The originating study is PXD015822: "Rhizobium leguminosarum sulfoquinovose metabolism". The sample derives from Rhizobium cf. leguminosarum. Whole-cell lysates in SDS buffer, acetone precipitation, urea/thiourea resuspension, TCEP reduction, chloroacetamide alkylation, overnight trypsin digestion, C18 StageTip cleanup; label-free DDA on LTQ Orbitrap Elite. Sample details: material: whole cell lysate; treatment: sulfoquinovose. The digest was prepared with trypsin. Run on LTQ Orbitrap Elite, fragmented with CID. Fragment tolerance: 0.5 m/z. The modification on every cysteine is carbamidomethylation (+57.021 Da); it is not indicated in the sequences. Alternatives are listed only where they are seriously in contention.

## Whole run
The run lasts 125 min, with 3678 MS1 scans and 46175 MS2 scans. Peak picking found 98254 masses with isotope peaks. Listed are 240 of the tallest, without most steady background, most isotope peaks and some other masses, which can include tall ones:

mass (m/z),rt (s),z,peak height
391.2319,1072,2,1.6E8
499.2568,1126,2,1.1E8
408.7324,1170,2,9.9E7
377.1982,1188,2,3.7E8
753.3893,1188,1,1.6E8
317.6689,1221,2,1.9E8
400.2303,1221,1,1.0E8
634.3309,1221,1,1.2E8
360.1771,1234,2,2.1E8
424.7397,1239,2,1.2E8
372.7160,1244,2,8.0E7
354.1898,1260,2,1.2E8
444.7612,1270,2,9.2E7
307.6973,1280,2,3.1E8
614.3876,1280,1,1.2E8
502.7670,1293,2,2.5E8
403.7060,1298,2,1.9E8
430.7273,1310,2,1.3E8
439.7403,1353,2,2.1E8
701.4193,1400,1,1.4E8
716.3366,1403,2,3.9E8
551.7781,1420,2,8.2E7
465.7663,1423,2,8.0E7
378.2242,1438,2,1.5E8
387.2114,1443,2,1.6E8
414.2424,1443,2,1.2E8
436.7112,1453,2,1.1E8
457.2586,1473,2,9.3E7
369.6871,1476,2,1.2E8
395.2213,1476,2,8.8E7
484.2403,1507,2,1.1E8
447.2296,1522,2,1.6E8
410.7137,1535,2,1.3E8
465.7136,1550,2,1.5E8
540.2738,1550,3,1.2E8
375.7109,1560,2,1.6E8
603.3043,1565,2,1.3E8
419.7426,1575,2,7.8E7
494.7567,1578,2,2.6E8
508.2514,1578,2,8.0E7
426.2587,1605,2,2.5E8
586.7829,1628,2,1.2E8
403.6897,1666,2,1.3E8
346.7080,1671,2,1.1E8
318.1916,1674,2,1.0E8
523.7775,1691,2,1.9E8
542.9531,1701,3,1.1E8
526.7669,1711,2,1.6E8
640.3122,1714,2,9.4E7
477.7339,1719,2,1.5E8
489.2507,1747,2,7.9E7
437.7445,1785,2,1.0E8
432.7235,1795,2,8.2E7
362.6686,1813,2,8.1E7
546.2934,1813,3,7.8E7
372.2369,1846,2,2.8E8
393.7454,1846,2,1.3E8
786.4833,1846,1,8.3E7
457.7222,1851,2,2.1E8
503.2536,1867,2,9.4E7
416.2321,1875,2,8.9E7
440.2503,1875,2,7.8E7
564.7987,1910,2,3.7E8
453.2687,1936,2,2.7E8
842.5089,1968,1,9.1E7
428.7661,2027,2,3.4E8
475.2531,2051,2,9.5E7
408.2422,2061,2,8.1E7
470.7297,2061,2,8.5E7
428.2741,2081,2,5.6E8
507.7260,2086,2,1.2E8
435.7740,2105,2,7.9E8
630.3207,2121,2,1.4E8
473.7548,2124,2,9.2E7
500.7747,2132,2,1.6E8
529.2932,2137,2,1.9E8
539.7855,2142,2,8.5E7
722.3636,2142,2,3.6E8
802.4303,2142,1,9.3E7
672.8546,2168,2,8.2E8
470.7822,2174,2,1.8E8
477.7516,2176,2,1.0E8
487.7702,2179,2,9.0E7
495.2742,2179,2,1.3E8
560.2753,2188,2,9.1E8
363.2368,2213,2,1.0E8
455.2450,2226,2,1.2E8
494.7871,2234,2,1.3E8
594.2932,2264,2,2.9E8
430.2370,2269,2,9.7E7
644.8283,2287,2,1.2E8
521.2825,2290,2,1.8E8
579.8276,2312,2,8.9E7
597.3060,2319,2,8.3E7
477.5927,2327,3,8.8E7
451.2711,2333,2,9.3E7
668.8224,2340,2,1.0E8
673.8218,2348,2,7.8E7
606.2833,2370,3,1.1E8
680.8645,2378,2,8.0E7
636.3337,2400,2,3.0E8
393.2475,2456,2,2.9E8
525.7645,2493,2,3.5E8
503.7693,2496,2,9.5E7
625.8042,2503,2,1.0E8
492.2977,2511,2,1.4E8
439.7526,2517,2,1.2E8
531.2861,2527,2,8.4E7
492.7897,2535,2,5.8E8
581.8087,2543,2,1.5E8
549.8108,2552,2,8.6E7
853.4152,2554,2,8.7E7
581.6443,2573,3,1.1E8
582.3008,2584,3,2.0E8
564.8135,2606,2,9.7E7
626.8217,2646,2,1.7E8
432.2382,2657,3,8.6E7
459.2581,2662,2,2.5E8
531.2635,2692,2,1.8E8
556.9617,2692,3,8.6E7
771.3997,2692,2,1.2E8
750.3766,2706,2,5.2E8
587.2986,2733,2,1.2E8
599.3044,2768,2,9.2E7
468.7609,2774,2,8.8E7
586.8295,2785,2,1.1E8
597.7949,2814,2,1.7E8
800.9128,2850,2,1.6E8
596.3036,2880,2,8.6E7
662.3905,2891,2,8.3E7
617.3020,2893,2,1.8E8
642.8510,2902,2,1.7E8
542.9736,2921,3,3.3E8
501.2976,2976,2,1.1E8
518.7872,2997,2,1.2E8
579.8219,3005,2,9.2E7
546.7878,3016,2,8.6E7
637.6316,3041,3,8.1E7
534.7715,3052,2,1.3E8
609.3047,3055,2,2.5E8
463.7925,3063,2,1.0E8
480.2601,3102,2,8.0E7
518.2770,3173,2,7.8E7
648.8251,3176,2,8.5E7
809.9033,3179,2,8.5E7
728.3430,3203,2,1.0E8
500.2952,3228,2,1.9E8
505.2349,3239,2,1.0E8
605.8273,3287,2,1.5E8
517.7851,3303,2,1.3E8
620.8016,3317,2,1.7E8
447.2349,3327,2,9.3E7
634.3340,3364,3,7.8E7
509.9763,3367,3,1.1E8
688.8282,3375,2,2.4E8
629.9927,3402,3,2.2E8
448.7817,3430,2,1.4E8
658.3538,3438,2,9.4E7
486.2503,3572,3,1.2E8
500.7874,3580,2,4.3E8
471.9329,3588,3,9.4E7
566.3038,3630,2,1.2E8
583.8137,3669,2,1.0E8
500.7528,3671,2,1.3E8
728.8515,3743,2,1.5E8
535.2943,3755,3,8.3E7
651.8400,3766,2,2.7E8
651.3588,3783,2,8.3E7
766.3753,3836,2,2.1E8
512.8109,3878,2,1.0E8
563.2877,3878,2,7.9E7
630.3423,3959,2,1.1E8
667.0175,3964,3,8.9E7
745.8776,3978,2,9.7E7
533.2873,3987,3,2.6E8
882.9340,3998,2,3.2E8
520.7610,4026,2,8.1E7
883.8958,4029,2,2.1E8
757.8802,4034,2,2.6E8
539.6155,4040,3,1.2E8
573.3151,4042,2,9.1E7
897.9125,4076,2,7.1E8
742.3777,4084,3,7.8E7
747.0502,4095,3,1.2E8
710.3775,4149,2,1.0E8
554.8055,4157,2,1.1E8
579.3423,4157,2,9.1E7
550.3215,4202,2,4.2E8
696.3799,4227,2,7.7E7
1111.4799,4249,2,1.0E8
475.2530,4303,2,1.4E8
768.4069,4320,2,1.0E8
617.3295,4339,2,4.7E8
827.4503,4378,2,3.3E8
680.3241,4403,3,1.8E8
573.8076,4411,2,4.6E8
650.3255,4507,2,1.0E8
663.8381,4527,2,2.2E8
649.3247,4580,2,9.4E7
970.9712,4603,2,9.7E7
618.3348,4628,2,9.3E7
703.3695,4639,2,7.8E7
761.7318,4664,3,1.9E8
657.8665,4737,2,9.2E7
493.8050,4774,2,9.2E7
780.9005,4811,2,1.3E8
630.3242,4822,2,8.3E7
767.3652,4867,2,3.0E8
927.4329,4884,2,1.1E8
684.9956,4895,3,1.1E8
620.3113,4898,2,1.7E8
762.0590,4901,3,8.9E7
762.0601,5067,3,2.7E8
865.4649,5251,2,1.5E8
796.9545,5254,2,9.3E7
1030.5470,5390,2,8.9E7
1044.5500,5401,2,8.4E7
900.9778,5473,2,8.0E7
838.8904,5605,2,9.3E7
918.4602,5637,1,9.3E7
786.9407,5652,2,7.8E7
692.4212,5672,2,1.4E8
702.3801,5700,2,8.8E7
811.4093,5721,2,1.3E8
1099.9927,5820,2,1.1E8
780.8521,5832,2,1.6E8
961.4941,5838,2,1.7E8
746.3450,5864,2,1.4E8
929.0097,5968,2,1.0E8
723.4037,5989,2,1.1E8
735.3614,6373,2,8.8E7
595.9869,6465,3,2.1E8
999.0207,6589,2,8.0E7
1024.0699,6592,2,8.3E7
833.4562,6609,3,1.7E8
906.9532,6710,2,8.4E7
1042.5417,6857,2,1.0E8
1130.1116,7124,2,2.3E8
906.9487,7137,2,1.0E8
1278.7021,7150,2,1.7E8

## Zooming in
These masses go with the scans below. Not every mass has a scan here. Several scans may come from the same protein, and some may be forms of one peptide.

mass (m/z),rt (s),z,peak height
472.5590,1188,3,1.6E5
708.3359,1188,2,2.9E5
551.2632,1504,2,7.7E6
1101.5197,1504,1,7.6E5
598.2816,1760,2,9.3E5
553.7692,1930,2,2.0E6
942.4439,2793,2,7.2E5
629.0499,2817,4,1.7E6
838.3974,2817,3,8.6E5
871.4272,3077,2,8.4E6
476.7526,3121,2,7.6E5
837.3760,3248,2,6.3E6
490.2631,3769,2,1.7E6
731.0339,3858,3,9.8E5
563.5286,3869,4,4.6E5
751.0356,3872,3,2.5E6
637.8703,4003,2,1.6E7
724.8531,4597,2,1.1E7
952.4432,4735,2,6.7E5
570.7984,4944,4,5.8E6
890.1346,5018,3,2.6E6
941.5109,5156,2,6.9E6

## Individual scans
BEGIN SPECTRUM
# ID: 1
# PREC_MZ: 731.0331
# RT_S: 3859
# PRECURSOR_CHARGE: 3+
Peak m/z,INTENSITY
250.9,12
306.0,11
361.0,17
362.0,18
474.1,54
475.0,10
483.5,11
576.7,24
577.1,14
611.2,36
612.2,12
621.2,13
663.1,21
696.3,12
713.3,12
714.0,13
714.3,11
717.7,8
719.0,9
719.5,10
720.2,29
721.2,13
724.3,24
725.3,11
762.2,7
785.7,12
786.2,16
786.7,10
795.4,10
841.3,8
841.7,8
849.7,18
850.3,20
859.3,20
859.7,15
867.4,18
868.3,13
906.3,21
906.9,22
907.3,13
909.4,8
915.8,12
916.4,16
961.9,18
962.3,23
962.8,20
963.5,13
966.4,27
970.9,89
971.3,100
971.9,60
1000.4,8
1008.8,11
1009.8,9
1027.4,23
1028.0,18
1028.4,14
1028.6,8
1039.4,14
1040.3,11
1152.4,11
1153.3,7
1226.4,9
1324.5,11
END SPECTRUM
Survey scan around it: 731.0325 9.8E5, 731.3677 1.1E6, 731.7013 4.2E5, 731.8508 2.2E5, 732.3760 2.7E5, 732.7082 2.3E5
Call: HIEIQVFGDGEGNAIHLGER (99%)
Annotation: 361.0: y3 | 474.1: y4 | 611.2: y5 | 306.0: y5²⁺ | 724.3: y6 | 795.4: y7 | 909.4: y8 | 966.4: y9 | 1152.4: y11 | 576.7: y11²⁺ | 1324.5: y13 | 786.2: y15²⁺ | 849.7: y16²⁺ | 971.3: y18²⁺ | 1027.4: y19²⁺ | 250.9: b2 | 621.2: b5 | 720.2: b6 | 867.4: b7 | 1039.4: b9 | 859.3: b16²⁺ | 915.8: b17²⁺ | 1008.8: b19²⁺ | 362.0: b3-H2O | 906.3: y17²⁺ or b8-H2O | 475.0: y4 13C | 612.2: y5 13C | 721.2: b6 13C | 725.3: y6 13C | 868.3: b7 13C | 1153.3: y11 13C

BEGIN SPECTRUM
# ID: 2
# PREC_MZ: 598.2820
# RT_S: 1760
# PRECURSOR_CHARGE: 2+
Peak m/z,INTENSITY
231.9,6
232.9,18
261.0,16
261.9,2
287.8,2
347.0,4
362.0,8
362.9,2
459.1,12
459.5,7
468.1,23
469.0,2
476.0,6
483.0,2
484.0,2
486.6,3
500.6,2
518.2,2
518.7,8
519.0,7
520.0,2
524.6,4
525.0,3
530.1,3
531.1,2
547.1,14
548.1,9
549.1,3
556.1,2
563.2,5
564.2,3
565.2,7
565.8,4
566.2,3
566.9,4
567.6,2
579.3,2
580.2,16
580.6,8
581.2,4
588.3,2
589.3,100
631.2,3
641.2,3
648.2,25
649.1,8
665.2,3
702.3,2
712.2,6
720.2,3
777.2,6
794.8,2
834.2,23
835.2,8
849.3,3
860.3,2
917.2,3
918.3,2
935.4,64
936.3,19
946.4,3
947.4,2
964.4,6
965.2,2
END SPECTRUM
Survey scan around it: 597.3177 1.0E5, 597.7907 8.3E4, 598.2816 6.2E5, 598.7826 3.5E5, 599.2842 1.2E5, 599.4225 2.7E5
Call: FLTGETAEDGR (99%)
Annotation: 231.9: y2 | 347.0: y3 | 476.0: y4 | 547.1: y5 | 648.2: y6 | 777.2: y7 | 834.2: y8 | 935.4: y9 | 468.1: y9²⁺ | 524.6: y10²⁺ | 261.0: b2 | 362.0: b3 | 720.2: b7 | 849.3: b8 | 964.4: b9 | 917.2: y9-H2O | 232.9: a2 | 459.1: y4-NH3 or y9-H2O²⁺ | 589.3: precursor-H2O²⁺ | 362.9: b3 13C | 835.2: y8 13C | 936.3: y9 13C | 965.2: b9 13C

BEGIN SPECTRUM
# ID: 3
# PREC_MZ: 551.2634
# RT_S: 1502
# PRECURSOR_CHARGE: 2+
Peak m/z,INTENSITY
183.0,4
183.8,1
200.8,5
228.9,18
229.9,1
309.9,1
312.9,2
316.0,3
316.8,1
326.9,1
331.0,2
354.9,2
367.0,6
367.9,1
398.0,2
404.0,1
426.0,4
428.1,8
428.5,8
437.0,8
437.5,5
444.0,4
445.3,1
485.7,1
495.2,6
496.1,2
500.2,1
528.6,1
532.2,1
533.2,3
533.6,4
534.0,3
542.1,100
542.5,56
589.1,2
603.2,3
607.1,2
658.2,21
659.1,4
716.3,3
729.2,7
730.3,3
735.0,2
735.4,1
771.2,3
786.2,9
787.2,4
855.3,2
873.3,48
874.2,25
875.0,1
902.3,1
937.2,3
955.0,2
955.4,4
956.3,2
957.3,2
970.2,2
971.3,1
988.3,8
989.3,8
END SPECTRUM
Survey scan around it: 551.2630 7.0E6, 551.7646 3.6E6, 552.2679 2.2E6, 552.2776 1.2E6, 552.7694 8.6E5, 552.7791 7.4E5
Call: IDSGAYQGYK (99%)
Annotation: 367.0: y3 | 495.2: y4 | 658.2: y5 | 729.2: y6 | 786.2: y7 | 873.3: y8 | 437.0: y8²⁺ | 988.3: y9 | 228.9: b2 | 316.0: b3 | 444.0: b5 | 607.1: b6 | 955.4: b9 | 855.3: y8-H2O | 428.1: y8-H2O²⁺ | 426.0: b5-H2O | 937.2: b9-H2O | 542.1: precursor-H2O²⁺ | 367.9: y3 13C | 496.1: y4 13C | 659.1: y5 13C | 730.3: y6 13C | 787.2: y7 13C | 874.2: y8 13C | 956.3: b9 13C

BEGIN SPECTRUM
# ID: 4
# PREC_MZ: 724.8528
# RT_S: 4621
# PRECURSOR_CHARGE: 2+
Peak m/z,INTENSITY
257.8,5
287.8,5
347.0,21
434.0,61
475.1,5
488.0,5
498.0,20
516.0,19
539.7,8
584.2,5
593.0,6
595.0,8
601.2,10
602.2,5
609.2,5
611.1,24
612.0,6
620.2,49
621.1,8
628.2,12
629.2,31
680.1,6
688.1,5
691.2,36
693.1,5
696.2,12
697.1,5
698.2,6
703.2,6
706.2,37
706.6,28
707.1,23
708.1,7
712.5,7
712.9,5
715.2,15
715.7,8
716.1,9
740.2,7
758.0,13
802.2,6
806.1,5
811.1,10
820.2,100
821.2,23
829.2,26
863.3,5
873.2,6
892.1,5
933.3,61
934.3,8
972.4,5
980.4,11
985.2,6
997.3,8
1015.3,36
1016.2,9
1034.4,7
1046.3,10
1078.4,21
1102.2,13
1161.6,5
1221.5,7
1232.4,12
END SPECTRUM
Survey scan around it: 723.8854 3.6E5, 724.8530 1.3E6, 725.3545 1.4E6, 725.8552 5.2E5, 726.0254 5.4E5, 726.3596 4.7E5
Call: SEADLIEAWSTAR (99%)
Annotation: 347.0: y3 | 434.0: y4 | 620.2: y5 | 691.2: y6 | 820.2: y7 | 933.3: y8 | 1046.3: y9 | 1232.4: y11 | 287.8: b3 | 516.0: b5 | 629.2: b6 | 758.0: b7 | 829.2: b8 | 1015.3: b9 | 1102.2: b10 | 802.2: y7-H2O | 498.0: b5-H2O | 611.1: b6-H2O | 740.2: b7-H2O | 811.1: b8-H2O | 997.3: b9-H2O | 488.0: a5 | 601.2: a6 | 715.7: precursor-H2O²⁺ | 612.0: b6-H2O 13C | 621.1: y5 13C | 821.2: y7 13C | 934.3: y8 13C | 1016.2: b9 13C

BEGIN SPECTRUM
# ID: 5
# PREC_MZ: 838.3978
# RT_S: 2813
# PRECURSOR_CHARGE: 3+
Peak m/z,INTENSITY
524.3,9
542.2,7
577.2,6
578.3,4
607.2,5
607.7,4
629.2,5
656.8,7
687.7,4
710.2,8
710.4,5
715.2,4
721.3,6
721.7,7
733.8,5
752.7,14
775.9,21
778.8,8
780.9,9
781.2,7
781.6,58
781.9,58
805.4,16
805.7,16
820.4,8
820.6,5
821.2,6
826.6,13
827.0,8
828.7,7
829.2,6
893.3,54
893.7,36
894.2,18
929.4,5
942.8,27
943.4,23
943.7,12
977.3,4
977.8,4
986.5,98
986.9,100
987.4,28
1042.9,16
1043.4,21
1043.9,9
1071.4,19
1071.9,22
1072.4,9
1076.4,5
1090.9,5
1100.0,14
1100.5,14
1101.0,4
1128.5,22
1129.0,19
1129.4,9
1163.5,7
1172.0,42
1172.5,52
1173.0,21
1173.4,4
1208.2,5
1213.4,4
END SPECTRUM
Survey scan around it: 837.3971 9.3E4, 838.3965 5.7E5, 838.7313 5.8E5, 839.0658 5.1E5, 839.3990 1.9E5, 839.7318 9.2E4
Call: VASGGGLSVTQDEVHFSGHAIECR (99%)
Annotation: 577.2: y4 | 929.4: y8 | 1076.4: y9 | 778.8: y13²⁺ | 893.3: y15²⁺ | 942.8: y16²⁺ | 986.9: y17²⁺ | 1043.4: y18²⁺ | 1071.9: y19²⁺ | 1100.0: y20²⁺ | 1128.5: y21²⁺ | 1172.5: y22²⁺ | 781.9: y22³⁺ | 805.4: y23³⁺ | 542.2: b7 | 524.3: b7-H2O | 710.2: b9-H2O or b15-H2O²⁺

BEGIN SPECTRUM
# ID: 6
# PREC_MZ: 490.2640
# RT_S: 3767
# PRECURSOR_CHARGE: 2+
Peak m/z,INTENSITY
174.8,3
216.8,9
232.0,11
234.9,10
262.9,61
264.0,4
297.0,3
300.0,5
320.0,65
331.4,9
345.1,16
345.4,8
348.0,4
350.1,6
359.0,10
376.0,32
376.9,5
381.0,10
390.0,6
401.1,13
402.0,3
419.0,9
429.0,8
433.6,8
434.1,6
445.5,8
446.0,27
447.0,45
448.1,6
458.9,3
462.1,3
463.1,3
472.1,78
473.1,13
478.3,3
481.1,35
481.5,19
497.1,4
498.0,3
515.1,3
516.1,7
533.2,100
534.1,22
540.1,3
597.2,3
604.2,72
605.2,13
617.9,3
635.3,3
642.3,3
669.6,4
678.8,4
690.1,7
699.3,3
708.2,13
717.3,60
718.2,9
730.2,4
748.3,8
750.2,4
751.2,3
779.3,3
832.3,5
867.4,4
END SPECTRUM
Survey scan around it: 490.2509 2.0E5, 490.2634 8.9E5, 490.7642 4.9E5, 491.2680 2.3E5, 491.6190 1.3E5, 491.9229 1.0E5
Call: FDLASTLGR (99%)
Annotation: 174.8: y1 | 232.0: y2 | 345.1: y3 | 446.0: y4 | 533.2: y5 | 604.2: y6 | 717.3: y7 | 832.3: y8 | 262.9: b2 | 376.0: b3 | 447.0: b4 | 635.3: b6 | 748.3: b7 | 515.1: y5-H2O | 699.3: y7-H2O | 429.0: b4-H2O | 730.2: b7-H2O | 234.9: a2 | 348.0: a3 | 419.0: a4 | 359.0: y7²⁺ or b3-NH3 | 481.1: precursor-H2O²⁺ | 376.9: b3 13C | 448.1: b4 13C | 605.2: y6 13C | 718.2: y7 13C

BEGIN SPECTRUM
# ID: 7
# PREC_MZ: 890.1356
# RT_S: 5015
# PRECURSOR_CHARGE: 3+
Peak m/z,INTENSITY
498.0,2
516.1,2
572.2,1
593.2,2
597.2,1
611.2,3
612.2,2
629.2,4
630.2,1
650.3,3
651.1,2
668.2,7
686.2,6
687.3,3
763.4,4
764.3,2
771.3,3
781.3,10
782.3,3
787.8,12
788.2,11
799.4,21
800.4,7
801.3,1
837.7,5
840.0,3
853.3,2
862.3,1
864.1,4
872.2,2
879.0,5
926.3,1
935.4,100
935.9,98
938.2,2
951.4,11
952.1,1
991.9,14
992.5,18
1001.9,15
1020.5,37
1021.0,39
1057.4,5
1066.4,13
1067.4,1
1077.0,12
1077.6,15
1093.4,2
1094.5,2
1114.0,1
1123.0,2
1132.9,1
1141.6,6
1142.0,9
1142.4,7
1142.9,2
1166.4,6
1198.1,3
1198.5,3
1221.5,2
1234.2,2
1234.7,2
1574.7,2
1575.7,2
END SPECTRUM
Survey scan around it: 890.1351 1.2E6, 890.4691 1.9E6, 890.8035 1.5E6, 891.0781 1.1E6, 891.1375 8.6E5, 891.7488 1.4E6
Call: TTALELGIPVVPGSDGEVKTEEDALK (90%)
Annotation: 1574.7: y15 | 787.8: y15²⁺ | 837.7: y16²⁺ | 935.4: y18²⁺ | 992.5: y19²⁺ | 1021.0: y20²⁺ | 1077.0: y21²⁺ | 1142.0: y22²⁺ | 1198.1: y23²⁺ | 629.2: b6 | 1094.5: b11 | 781.3: b8-H2O | 799.4: b8 or y23³⁺ | 630.2: b6 13C | 782.3: b8-H2O 13C | 1575.7: y15 13C

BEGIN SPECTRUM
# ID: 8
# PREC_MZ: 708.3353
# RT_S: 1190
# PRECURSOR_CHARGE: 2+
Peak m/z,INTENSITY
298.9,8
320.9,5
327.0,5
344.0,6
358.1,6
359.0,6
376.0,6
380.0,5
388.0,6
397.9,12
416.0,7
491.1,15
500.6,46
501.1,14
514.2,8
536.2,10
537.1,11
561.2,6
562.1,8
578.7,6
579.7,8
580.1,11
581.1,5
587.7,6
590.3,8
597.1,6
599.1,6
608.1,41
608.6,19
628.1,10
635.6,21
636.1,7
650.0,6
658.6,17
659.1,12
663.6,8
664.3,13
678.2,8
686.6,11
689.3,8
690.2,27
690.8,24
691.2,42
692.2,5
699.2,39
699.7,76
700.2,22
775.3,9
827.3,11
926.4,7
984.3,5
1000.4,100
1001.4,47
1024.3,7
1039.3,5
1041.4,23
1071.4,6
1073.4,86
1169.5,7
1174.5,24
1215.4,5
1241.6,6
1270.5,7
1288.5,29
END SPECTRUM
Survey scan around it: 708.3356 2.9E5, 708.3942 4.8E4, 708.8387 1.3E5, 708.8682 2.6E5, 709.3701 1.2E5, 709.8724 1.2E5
Call: VTGSAPQFNHSDR (99%)
Annotation: 514.2: y4 | 628.1: y5 | 775.3: y6 | 1000.4: y8 | 500.6: y8²⁺ | 1071.4: y9 | 536.2: y9²⁺ | 580.1: y10²⁺ | 608.1: y11²⁺ | 659.1: y12²⁺ | 416.0: b5 | 1241.6: b12 | 699.7: precursor-H2O²⁺ | 1001.4: y8 13C

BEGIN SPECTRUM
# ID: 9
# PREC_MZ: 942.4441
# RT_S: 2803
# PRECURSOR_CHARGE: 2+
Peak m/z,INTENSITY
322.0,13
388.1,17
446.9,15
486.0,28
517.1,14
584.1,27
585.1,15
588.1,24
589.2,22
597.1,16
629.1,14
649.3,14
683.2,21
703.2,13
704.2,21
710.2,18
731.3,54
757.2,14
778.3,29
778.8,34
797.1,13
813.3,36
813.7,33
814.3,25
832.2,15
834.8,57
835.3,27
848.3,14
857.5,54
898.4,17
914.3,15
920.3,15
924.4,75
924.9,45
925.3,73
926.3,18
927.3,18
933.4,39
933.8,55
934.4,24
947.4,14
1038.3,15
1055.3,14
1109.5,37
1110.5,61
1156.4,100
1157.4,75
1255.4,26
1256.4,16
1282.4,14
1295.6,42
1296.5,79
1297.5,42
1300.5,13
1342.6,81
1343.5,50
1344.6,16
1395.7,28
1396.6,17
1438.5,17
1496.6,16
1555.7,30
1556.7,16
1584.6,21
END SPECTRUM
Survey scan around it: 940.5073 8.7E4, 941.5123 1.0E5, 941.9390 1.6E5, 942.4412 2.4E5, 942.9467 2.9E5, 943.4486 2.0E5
Compared with scan 5, the neutral mass is about 629.30 Da lighter. Moved by the same mass, divided by the ion's charge: that scan's y19²⁺ to 757.2 (y14²⁺ here), y21²⁺ to 813.7 (y16²⁺ here), y22²⁺ to 857.5 (y17²⁺ here).
Call: VASGGGLSVTQDEVHFSGH (99%)
Annotation: 584.1: y5 | 683.2: y6 | 1055.3: y9 | 1156.4: y10 | 1255.4: y11 | 1342.6: y12 | 757.2: y14²⁺ | 813.7: y16²⁺ | 857.5: y17²⁺ | 629.1: b8 | 1300.5: b14 | 1584.6: b16 | 933.8: precursor-H2O²⁺ | 1157.4: y10 13C | 1256.4: y11 13C | 1343.5: y12 13C

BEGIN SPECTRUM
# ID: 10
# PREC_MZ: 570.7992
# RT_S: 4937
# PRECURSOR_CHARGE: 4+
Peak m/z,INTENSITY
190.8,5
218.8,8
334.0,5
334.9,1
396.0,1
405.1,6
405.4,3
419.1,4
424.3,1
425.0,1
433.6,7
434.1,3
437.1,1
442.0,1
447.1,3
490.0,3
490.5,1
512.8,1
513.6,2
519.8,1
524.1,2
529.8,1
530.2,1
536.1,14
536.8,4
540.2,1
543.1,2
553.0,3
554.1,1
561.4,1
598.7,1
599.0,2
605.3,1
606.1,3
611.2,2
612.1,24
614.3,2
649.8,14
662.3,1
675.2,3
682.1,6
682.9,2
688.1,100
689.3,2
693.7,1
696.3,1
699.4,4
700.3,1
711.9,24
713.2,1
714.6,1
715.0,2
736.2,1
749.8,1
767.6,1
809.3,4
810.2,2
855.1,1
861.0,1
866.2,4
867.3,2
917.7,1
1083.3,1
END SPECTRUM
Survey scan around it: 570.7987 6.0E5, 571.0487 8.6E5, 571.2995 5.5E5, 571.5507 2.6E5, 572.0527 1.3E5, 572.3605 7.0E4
Call: FADILDAHGITFIGPTADHIR (99%)
Annotation: 809.3: y7 | 405.1: y7²⁺ | 866.2: y8 | 433.6: y8²⁺ | 490.0: y9²⁺ | 614.3: y11²⁺ | 536.1: y15³⁺ | 612.1: y17³⁺ | 649.8: y18³⁺ | 688.1: y19³⁺ | 711.9: y20³⁺ | 218.8: b2 | 334.0: b3 | 447.1: b4 | 675.2: b6 | 419.1: a4 | 810.2: y7 13C | 867.3: y8 13C

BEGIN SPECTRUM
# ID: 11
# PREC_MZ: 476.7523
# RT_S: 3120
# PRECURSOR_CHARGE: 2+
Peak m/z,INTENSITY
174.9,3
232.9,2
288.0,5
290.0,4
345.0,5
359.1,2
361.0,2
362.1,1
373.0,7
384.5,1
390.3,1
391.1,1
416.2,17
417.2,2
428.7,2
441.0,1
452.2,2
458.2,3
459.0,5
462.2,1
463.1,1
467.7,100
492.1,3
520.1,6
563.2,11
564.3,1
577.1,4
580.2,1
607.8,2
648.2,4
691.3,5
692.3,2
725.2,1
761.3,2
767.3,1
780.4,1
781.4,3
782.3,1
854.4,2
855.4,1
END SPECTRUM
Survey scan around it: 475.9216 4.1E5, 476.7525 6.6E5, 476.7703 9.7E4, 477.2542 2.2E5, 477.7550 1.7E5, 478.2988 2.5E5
Call: QGGFFGAIR (90%)
Annotation: 174.9: y1 | 288.0: y2 | 359.1: y3 | 416.2: y4 | 563.2: y5 | 373.0: b4-NH3 | 520.1: b5-NH3 | 577.1: b6-NH3 | 648.2: b7-NH3 | 467.7: precursor-H2O²⁺ | 417.2: y4 13C | 564.3: y5 13C

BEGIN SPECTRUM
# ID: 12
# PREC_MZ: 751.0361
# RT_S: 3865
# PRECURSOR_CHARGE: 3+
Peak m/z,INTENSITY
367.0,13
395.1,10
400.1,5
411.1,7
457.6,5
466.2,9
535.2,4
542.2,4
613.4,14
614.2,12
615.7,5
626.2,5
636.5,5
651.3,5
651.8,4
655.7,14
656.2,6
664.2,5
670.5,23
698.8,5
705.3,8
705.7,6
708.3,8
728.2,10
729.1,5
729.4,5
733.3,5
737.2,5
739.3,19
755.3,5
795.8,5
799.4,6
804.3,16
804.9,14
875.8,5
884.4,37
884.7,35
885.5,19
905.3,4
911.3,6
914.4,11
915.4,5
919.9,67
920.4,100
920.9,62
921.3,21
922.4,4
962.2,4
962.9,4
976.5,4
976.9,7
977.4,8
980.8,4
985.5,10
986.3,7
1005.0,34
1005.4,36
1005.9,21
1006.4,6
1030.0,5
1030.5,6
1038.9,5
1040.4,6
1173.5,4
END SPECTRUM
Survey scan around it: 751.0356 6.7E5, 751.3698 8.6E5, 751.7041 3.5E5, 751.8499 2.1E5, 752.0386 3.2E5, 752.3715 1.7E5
Call: ELGIACVVVHSTADADAMHVR (99%)
Annotation: 542.2: y4 | 613.4: y5 | 728.2: y6 | 799.4: y7 | 914.4: y8 | 985.5: y9 | 1173.5: y11 | 655.7: y12²⁺ | 705.3: y13²⁺ | 804.3: y15²⁺ | 884.4: y16²⁺ | 920.4: y17²⁺ | 976.5: y18²⁺ | 1005.4: y19²⁺ | 670.5: y19³⁺ | 708.3: y20³⁺ | 395.1: b4-H2O | 466.2: b5-H2O | 729.1: y6 13C | 915.4: y8 13C | 986.3: y9 13C

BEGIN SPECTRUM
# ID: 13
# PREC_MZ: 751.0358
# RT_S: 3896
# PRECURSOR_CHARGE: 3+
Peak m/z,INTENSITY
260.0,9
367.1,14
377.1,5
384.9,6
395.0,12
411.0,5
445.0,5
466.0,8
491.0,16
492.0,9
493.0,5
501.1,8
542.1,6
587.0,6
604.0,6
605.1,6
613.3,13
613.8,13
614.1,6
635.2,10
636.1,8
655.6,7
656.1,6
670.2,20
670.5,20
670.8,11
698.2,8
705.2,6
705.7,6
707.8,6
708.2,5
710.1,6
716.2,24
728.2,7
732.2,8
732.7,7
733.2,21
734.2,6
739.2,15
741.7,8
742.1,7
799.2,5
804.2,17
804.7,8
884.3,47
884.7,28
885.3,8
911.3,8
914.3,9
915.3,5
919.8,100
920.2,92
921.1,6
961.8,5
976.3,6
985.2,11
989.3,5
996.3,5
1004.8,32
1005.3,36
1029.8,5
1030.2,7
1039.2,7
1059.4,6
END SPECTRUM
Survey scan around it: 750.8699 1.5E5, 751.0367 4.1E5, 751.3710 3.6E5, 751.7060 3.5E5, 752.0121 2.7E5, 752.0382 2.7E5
The same precursor as scan 12. The peaks in common include that scan's y9, y12²⁺, y13²⁺, y15²⁺, y16²⁺, y18²⁺, y19²⁺ and y19³⁺.
Call: ELGIACVVVHSTADADAMHVR (99%)
Annotation: 542.1: y4 | 613.3: y5 | 728.2: y6 | 799.2: y7 | 914.3: y8 | 985.2: y9 | 655.6: y12²⁺ | 705.2: y13²⁺ | 804.2: y15²⁺ | 884.3: y16²⁺ | 919.8: y17²⁺ | 613.8: y17³⁺ | 976.3: y18²⁺ | 1005.3: y19²⁺ | 670.5: y19³⁺ | 989.3: b19²⁺ | 1039.2: b20²⁺ | 915.3: y8 13C

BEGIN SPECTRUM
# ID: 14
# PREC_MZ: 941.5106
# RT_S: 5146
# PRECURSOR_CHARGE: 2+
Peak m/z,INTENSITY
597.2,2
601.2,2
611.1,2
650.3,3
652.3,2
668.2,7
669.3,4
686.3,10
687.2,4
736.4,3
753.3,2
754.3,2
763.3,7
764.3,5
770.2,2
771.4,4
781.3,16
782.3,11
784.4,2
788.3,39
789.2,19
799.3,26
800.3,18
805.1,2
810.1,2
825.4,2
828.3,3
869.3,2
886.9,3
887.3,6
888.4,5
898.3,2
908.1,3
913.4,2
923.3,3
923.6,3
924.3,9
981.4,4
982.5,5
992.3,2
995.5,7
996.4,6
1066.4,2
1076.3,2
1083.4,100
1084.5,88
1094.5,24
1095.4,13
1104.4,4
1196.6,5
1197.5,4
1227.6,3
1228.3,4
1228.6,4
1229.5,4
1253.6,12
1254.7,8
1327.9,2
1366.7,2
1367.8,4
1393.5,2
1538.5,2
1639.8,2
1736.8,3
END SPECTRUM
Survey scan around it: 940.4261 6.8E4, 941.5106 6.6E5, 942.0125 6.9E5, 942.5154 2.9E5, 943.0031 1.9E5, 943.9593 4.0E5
Call: TTALELGIPVVPGSDGEVK (90%)
Annotation: 788.3: y8 | 887.3: y9 | 1083.4: y11 | 1196.6: y12 | 1253.6: y13 | 1366.7: y14 | 686.3: b7 | 799.3: b8 | 995.5: b10 | 1094.5: b11 | 869.3: y9-H2O | 1066.4: y11-NH3 | 668.2: b7-H2O | 781.3: b8-H2O | 601.2: a6 | 771.4: a8 | 687.2: b7 13C | 789.2: y8 13C | 1095.4: b11 13C | 1197.5: y12 13C | 1254.7: y13 13C

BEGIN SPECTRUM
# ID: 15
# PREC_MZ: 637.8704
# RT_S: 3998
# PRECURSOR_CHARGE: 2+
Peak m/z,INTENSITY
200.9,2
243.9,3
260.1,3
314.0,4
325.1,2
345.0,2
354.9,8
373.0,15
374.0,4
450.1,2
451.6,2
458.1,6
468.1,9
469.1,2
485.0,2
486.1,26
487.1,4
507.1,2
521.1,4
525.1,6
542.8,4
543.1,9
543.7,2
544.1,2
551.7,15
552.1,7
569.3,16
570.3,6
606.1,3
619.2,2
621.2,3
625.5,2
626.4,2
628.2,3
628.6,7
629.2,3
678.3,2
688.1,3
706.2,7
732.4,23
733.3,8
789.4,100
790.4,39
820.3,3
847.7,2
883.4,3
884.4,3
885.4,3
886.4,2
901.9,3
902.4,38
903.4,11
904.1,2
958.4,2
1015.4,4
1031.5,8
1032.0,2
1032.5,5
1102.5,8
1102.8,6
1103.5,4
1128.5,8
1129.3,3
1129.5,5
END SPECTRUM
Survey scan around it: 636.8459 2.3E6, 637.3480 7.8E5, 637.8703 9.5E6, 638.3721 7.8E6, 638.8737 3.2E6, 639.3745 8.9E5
Call: TAAEIGYPVLIK (99%)
Annotation: 260.1: y2 | 569.3: y5 | 732.4: y6 | 789.4: y7 | 1031.5: y9 | 1102.5: y10 | 551.7: y10²⁺ | 243.9: b3 | 373.0: b4 | 486.1: b5 | 543.1: b6 | 706.2: b7 | 1015.4: b10 | 1128.5: b11 | 354.9: b4-H2O | 468.1: b5-H2O | 525.1: b6-H2O | 345.0: a4 | 458.1: a5 | 902.4: y8 or b9 | 374.0: b4 13C | 487.1: b5 13C | 570.3: y5 13C | 733.3: y6 13C | 790.4: y7 13C

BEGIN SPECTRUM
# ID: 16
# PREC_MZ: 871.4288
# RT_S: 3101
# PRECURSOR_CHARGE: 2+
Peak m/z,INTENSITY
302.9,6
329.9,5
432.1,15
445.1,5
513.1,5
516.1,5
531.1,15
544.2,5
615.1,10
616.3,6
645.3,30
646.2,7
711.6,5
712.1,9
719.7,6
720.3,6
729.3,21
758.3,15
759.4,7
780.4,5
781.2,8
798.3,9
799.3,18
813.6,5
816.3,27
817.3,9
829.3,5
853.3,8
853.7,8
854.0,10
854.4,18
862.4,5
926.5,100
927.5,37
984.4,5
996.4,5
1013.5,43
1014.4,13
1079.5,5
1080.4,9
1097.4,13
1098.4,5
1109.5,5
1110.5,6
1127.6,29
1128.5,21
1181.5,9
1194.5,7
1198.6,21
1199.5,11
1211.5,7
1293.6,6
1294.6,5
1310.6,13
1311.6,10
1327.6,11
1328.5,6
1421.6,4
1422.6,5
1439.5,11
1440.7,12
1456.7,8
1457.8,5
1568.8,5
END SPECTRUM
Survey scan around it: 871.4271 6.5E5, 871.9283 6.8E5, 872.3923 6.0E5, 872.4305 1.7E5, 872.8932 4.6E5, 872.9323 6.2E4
Call: VWEEANSPALNVEQR (99%)
Annotation: 432.1: y3 | 531.1: y4 | 645.3: y5 | 758.3: y6 | 829.3: y7 | 926.5: y8 | 1013.5: y9 | 1127.6: y10 | 1198.6: y11 | 1327.6: y12 | 1456.7: y13 | 544.2: b4 | 615.1: b5 | 729.3: b6 | 816.3: b7 | 984.4: b9 | 1097.4: b10 | 1211.5: b11 | 1310.6: b12 | 1439.5: b13 | 996.4: y9-NH3 | 1109.5: y10-H2O | 1110.5: y10-NH3 | 1181.5: y11-NH3 | 712.1: b6-NH3 | 798.3: b7-H2O | 799.3: b7-NH3 | 1079.5: b10-H2O | 1080.4: b10-NH3 | 1194.5: b11-NH3 | 1293.6: b12-NH3 | 1421.6: b13-H2O | 1422.6: b13-NH3 | 516.1: a4 | 862.4: precursor-H2O²⁺ | 646.2: y5 13C | 759.4: y6 13C | 817.3: b7 13C | 927.5: y8 13C | 1014.4: y9 13C | 1098.4: b10 13C | 1128.5: y10 13C | 1199.5: y11 13C | 1294.6: b12-NH3 13C | 1311.6: b12 13C | 1328.5: y12 13C | 1440.7: b13 13C | 1457.8: y13 13C

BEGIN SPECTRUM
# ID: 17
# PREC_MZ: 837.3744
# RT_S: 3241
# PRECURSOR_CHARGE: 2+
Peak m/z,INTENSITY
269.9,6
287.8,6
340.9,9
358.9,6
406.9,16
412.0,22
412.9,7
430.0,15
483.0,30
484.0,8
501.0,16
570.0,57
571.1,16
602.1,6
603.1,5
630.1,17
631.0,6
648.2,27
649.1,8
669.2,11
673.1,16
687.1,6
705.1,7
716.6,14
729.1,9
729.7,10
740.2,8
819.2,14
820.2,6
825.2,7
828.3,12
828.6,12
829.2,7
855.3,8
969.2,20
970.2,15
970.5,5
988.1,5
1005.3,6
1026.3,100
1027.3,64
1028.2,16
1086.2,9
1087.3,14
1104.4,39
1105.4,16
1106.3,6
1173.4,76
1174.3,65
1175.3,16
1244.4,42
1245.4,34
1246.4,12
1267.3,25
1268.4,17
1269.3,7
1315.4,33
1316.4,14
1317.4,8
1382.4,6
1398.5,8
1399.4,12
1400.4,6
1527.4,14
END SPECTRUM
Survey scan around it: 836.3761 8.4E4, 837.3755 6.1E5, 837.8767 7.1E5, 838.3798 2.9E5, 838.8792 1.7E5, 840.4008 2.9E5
Call: SEAAAAFGNDAVYMEK (99%)
Annotation: 406.9: y3 | 570.0: y4 | 669.2: y5 | 740.2: y6 | 855.3: y7 | 969.2: y8 | 1026.3: y9 | 1173.4: y10 | 1244.4: y11 | 1315.4: y12 | 729.7: y14²⁺ | 287.8: b3 | 358.9: b4 | 430.0: b5 | 501.0: b6 | 648.2: b7 | 705.1: b8 | 819.2: b9 | 1005.3: b11 | 1104.4: b12 | 1267.3: b13 | 1398.5: b14 | 1527.4: b15 | 269.9: b3-H2O | 340.9: b4-H2O | 412.0: b5-H2O | 483.0: b6-H2O | 630.1: b7-H2O | 687.1: b8-H2O | 988.1: b11-NH3 | 1086.2: b12-H2O | 1087.3: b12-NH3 | 828.3: precursor-H2O²⁺ | 412.9: b5-H2O 13C | 484.0: b6-H2O 13C | 571.1: y4 13C | 631.0: b7-H2O 13C | 649.1: b7 13C | 820.2: b9 13C | 970.2: y8 13C | 1027.3: y9 13C | 1105.4: b12 13C | 1174.3: y10 13C | 1245.4: y11 13C | 1268.4: b13 13C | 1316.4: y12 13C

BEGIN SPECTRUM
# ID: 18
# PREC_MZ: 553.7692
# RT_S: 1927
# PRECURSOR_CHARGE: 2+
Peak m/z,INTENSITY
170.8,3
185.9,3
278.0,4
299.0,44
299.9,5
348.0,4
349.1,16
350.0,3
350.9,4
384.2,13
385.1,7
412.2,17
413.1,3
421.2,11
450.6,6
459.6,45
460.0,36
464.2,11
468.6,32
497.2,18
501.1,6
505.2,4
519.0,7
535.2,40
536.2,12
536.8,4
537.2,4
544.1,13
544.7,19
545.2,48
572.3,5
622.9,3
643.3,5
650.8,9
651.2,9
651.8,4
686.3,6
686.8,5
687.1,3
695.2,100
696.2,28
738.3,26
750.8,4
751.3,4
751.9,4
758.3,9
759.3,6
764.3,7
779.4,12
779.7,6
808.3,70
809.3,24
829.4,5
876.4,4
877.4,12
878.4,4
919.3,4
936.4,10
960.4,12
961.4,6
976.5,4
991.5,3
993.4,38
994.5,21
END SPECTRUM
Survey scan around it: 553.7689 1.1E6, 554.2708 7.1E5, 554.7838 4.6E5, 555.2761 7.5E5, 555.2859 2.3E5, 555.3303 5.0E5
Call: IGQICADAMK (99%)
Annotation: 278.0: y2 | 349.1: y3 | 464.2: y4 | 535.2: y5 | 695.2: y6 | 808.3: y7 | 936.4: y8 | 468.6: y8²⁺ | 993.4: y9 | 497.2: y9²⁺ | 299.0: b3 | 412.2: b4 | 572.3: b5 | 643.3: b6 | 758.3: b7 | 829.4: b8 | 960.4: b9 | 919.3: y8-NH3 | 459.6: y8-H2O²⁺ | 976.5: y9-NH3 | 384.2: a4 | 544.7: precursor-H2O²⁺ | 350.0: y3 13C | 413.1: b4 13C | 536.2: y5 13C | 696.2: y6 13C | 809.3: y7 13C | 961.4: b9 13C | 994.5: y9 13C

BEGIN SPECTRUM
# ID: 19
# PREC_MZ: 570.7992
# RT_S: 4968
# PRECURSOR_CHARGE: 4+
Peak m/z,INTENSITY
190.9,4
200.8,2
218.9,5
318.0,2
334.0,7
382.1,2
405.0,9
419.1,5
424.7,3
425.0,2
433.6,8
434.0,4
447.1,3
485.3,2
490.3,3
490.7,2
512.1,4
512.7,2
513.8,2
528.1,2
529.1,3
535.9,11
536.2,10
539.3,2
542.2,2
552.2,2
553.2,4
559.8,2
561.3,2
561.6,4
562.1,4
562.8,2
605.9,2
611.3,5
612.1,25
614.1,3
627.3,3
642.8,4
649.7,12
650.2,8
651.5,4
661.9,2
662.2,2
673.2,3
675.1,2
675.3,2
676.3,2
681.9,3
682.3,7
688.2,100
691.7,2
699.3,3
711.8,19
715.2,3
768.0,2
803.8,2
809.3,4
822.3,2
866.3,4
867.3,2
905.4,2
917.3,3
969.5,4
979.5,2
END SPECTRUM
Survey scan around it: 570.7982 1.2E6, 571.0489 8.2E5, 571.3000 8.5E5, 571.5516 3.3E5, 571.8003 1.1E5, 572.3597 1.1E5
Same precursor as scan 10. Shared peaks include that scan's y7, y7²⁺, y8, y15³⁺, y17³⁺, y18³⁺, y19³⁺ and y20³⁺.
Call: FADILDAHGITFIGPTADHIR (99%)
Annotation: 611.3: y5 | 809.3: y7 | 405.0: y7²⁺ | 866.3: y8 | 768.0: y14²⁺ | 535.9: y15³⁺ | 612.1: y17³⁺ | 649.7: y18³⁺ | 688.2: y19³⁺ | 711.8: y20³⁺ | 334.0: b3 | 447.1: b4 | 675.3: b6 | 542.2: b5-H2O | 433.6: y8²⁺ or b8-H2O²⁺ | 867.3: y8 13C

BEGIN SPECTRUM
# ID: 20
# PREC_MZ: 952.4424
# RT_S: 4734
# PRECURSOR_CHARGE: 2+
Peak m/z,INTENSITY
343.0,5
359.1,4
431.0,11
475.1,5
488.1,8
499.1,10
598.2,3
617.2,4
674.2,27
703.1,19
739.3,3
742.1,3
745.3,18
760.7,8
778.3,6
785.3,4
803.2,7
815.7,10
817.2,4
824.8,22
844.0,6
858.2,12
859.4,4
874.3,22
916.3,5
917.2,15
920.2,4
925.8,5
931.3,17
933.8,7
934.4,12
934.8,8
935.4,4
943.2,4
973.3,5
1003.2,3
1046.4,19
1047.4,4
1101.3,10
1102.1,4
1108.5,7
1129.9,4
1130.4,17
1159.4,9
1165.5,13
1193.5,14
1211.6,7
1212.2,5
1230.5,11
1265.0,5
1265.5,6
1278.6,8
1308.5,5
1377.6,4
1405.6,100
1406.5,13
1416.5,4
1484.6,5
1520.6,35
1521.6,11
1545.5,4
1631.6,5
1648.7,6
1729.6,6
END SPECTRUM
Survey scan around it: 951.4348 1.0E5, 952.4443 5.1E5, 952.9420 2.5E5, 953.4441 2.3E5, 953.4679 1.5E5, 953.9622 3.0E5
Call: GVVQDPDFDWAGEEAIR (99%)
Annotation: 359.1: y3 | 488.1: y4 | 617.2: y5 | 674.2: y6 | 745.3: y7 | 931.3: y8 | 1046.4: y9 | 1193.5: y10 | 1308.5: y11 | 1405.6: y12 | 703.1: y12²⁺ | 1520.6: y13 | 760.7: y13²⁺ | 1648.7: y14 | 824.8: y14²⁺ | 874.3: y15²⁺ | 499.1: b5 | 858.2: b8 | 973.3: b9 | 1159.4: b10 | 1230.5: b11 | 1416.5: b13 | 1545.5: b14 | 1631.6: y14-NH3 | 815.7: y14-H2O²⁺ | 1047.4: y9 13C | 1406.5: y12 13C | 1521.6: y13 13C

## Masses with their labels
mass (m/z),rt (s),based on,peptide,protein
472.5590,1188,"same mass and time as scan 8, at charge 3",VTGSAPQFNHSDR,glgX
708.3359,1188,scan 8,VTGSAPQFNHSDR,glgX
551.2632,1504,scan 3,IDSGAYQGYK,accC
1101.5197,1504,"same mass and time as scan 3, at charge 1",IDSGAYQGYK,accC
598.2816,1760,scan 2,FLTGETAEDGR,glgX
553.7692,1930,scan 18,IGQICADAMK,accC
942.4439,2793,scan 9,VASGGGLSVTQDEVHFSGH,accC
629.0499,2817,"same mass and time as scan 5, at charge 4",VASGGGLSVTQDEVHFSGHAIECR,accC
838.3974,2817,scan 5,VASGGGLSVTQDEVHFSGHAIECR,accC
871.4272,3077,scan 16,VWEEANSPALNVEQR,accC
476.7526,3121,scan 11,QGGFFGAIR,glgX
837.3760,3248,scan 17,SEAAAAFGNDAVYMEK,accC
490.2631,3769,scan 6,FDLASTLGR,glgX
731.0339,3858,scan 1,HIEIQVFGDGEGNAIHLGER,accC
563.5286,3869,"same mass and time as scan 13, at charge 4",ELGIACVVVHSTADADAMHVR,accC
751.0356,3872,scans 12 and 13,ELGIACVVVHSTADADAMHVR,accC
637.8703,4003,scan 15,TAAEIGYPVLIK,accC
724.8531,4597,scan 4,SEADLIEAWSTAR,accC
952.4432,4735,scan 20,GVVQDPDFDWAGEEAIR,glgX
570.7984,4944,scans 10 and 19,FADILDAHGITFIGPTADHIR,accC
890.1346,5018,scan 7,TTALELGIPVVPGSDGEVKTEEDALK,accC
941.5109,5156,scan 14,TTALELGIPVVPGSDGEVK,accC

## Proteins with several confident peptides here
- Scans 1, 3, 4, 5, 7, 9, 10, 12, 13, 14, 15, 16, 17, 18 and 19: 13 peptides of Biotin carboxylase (accC, A0A7Y2R3U3, Rhizobium laguerreae). These scans cover residues 23-43, 91-111, 121-158, 173-201, 208-227, 238-252, 255-264, 314-337 and 366-375 of its 449 residues.
- Scans 2, 6, 8, 11 and 20: 5 peptides of Glycogen debranching protein GlgX (glgX, A0A7Y2R8H7, Rhizobium laguerreae). These scans cover residues 139-155, 345-353, 361-369, 429-441 and 580-590 of its 718 residues.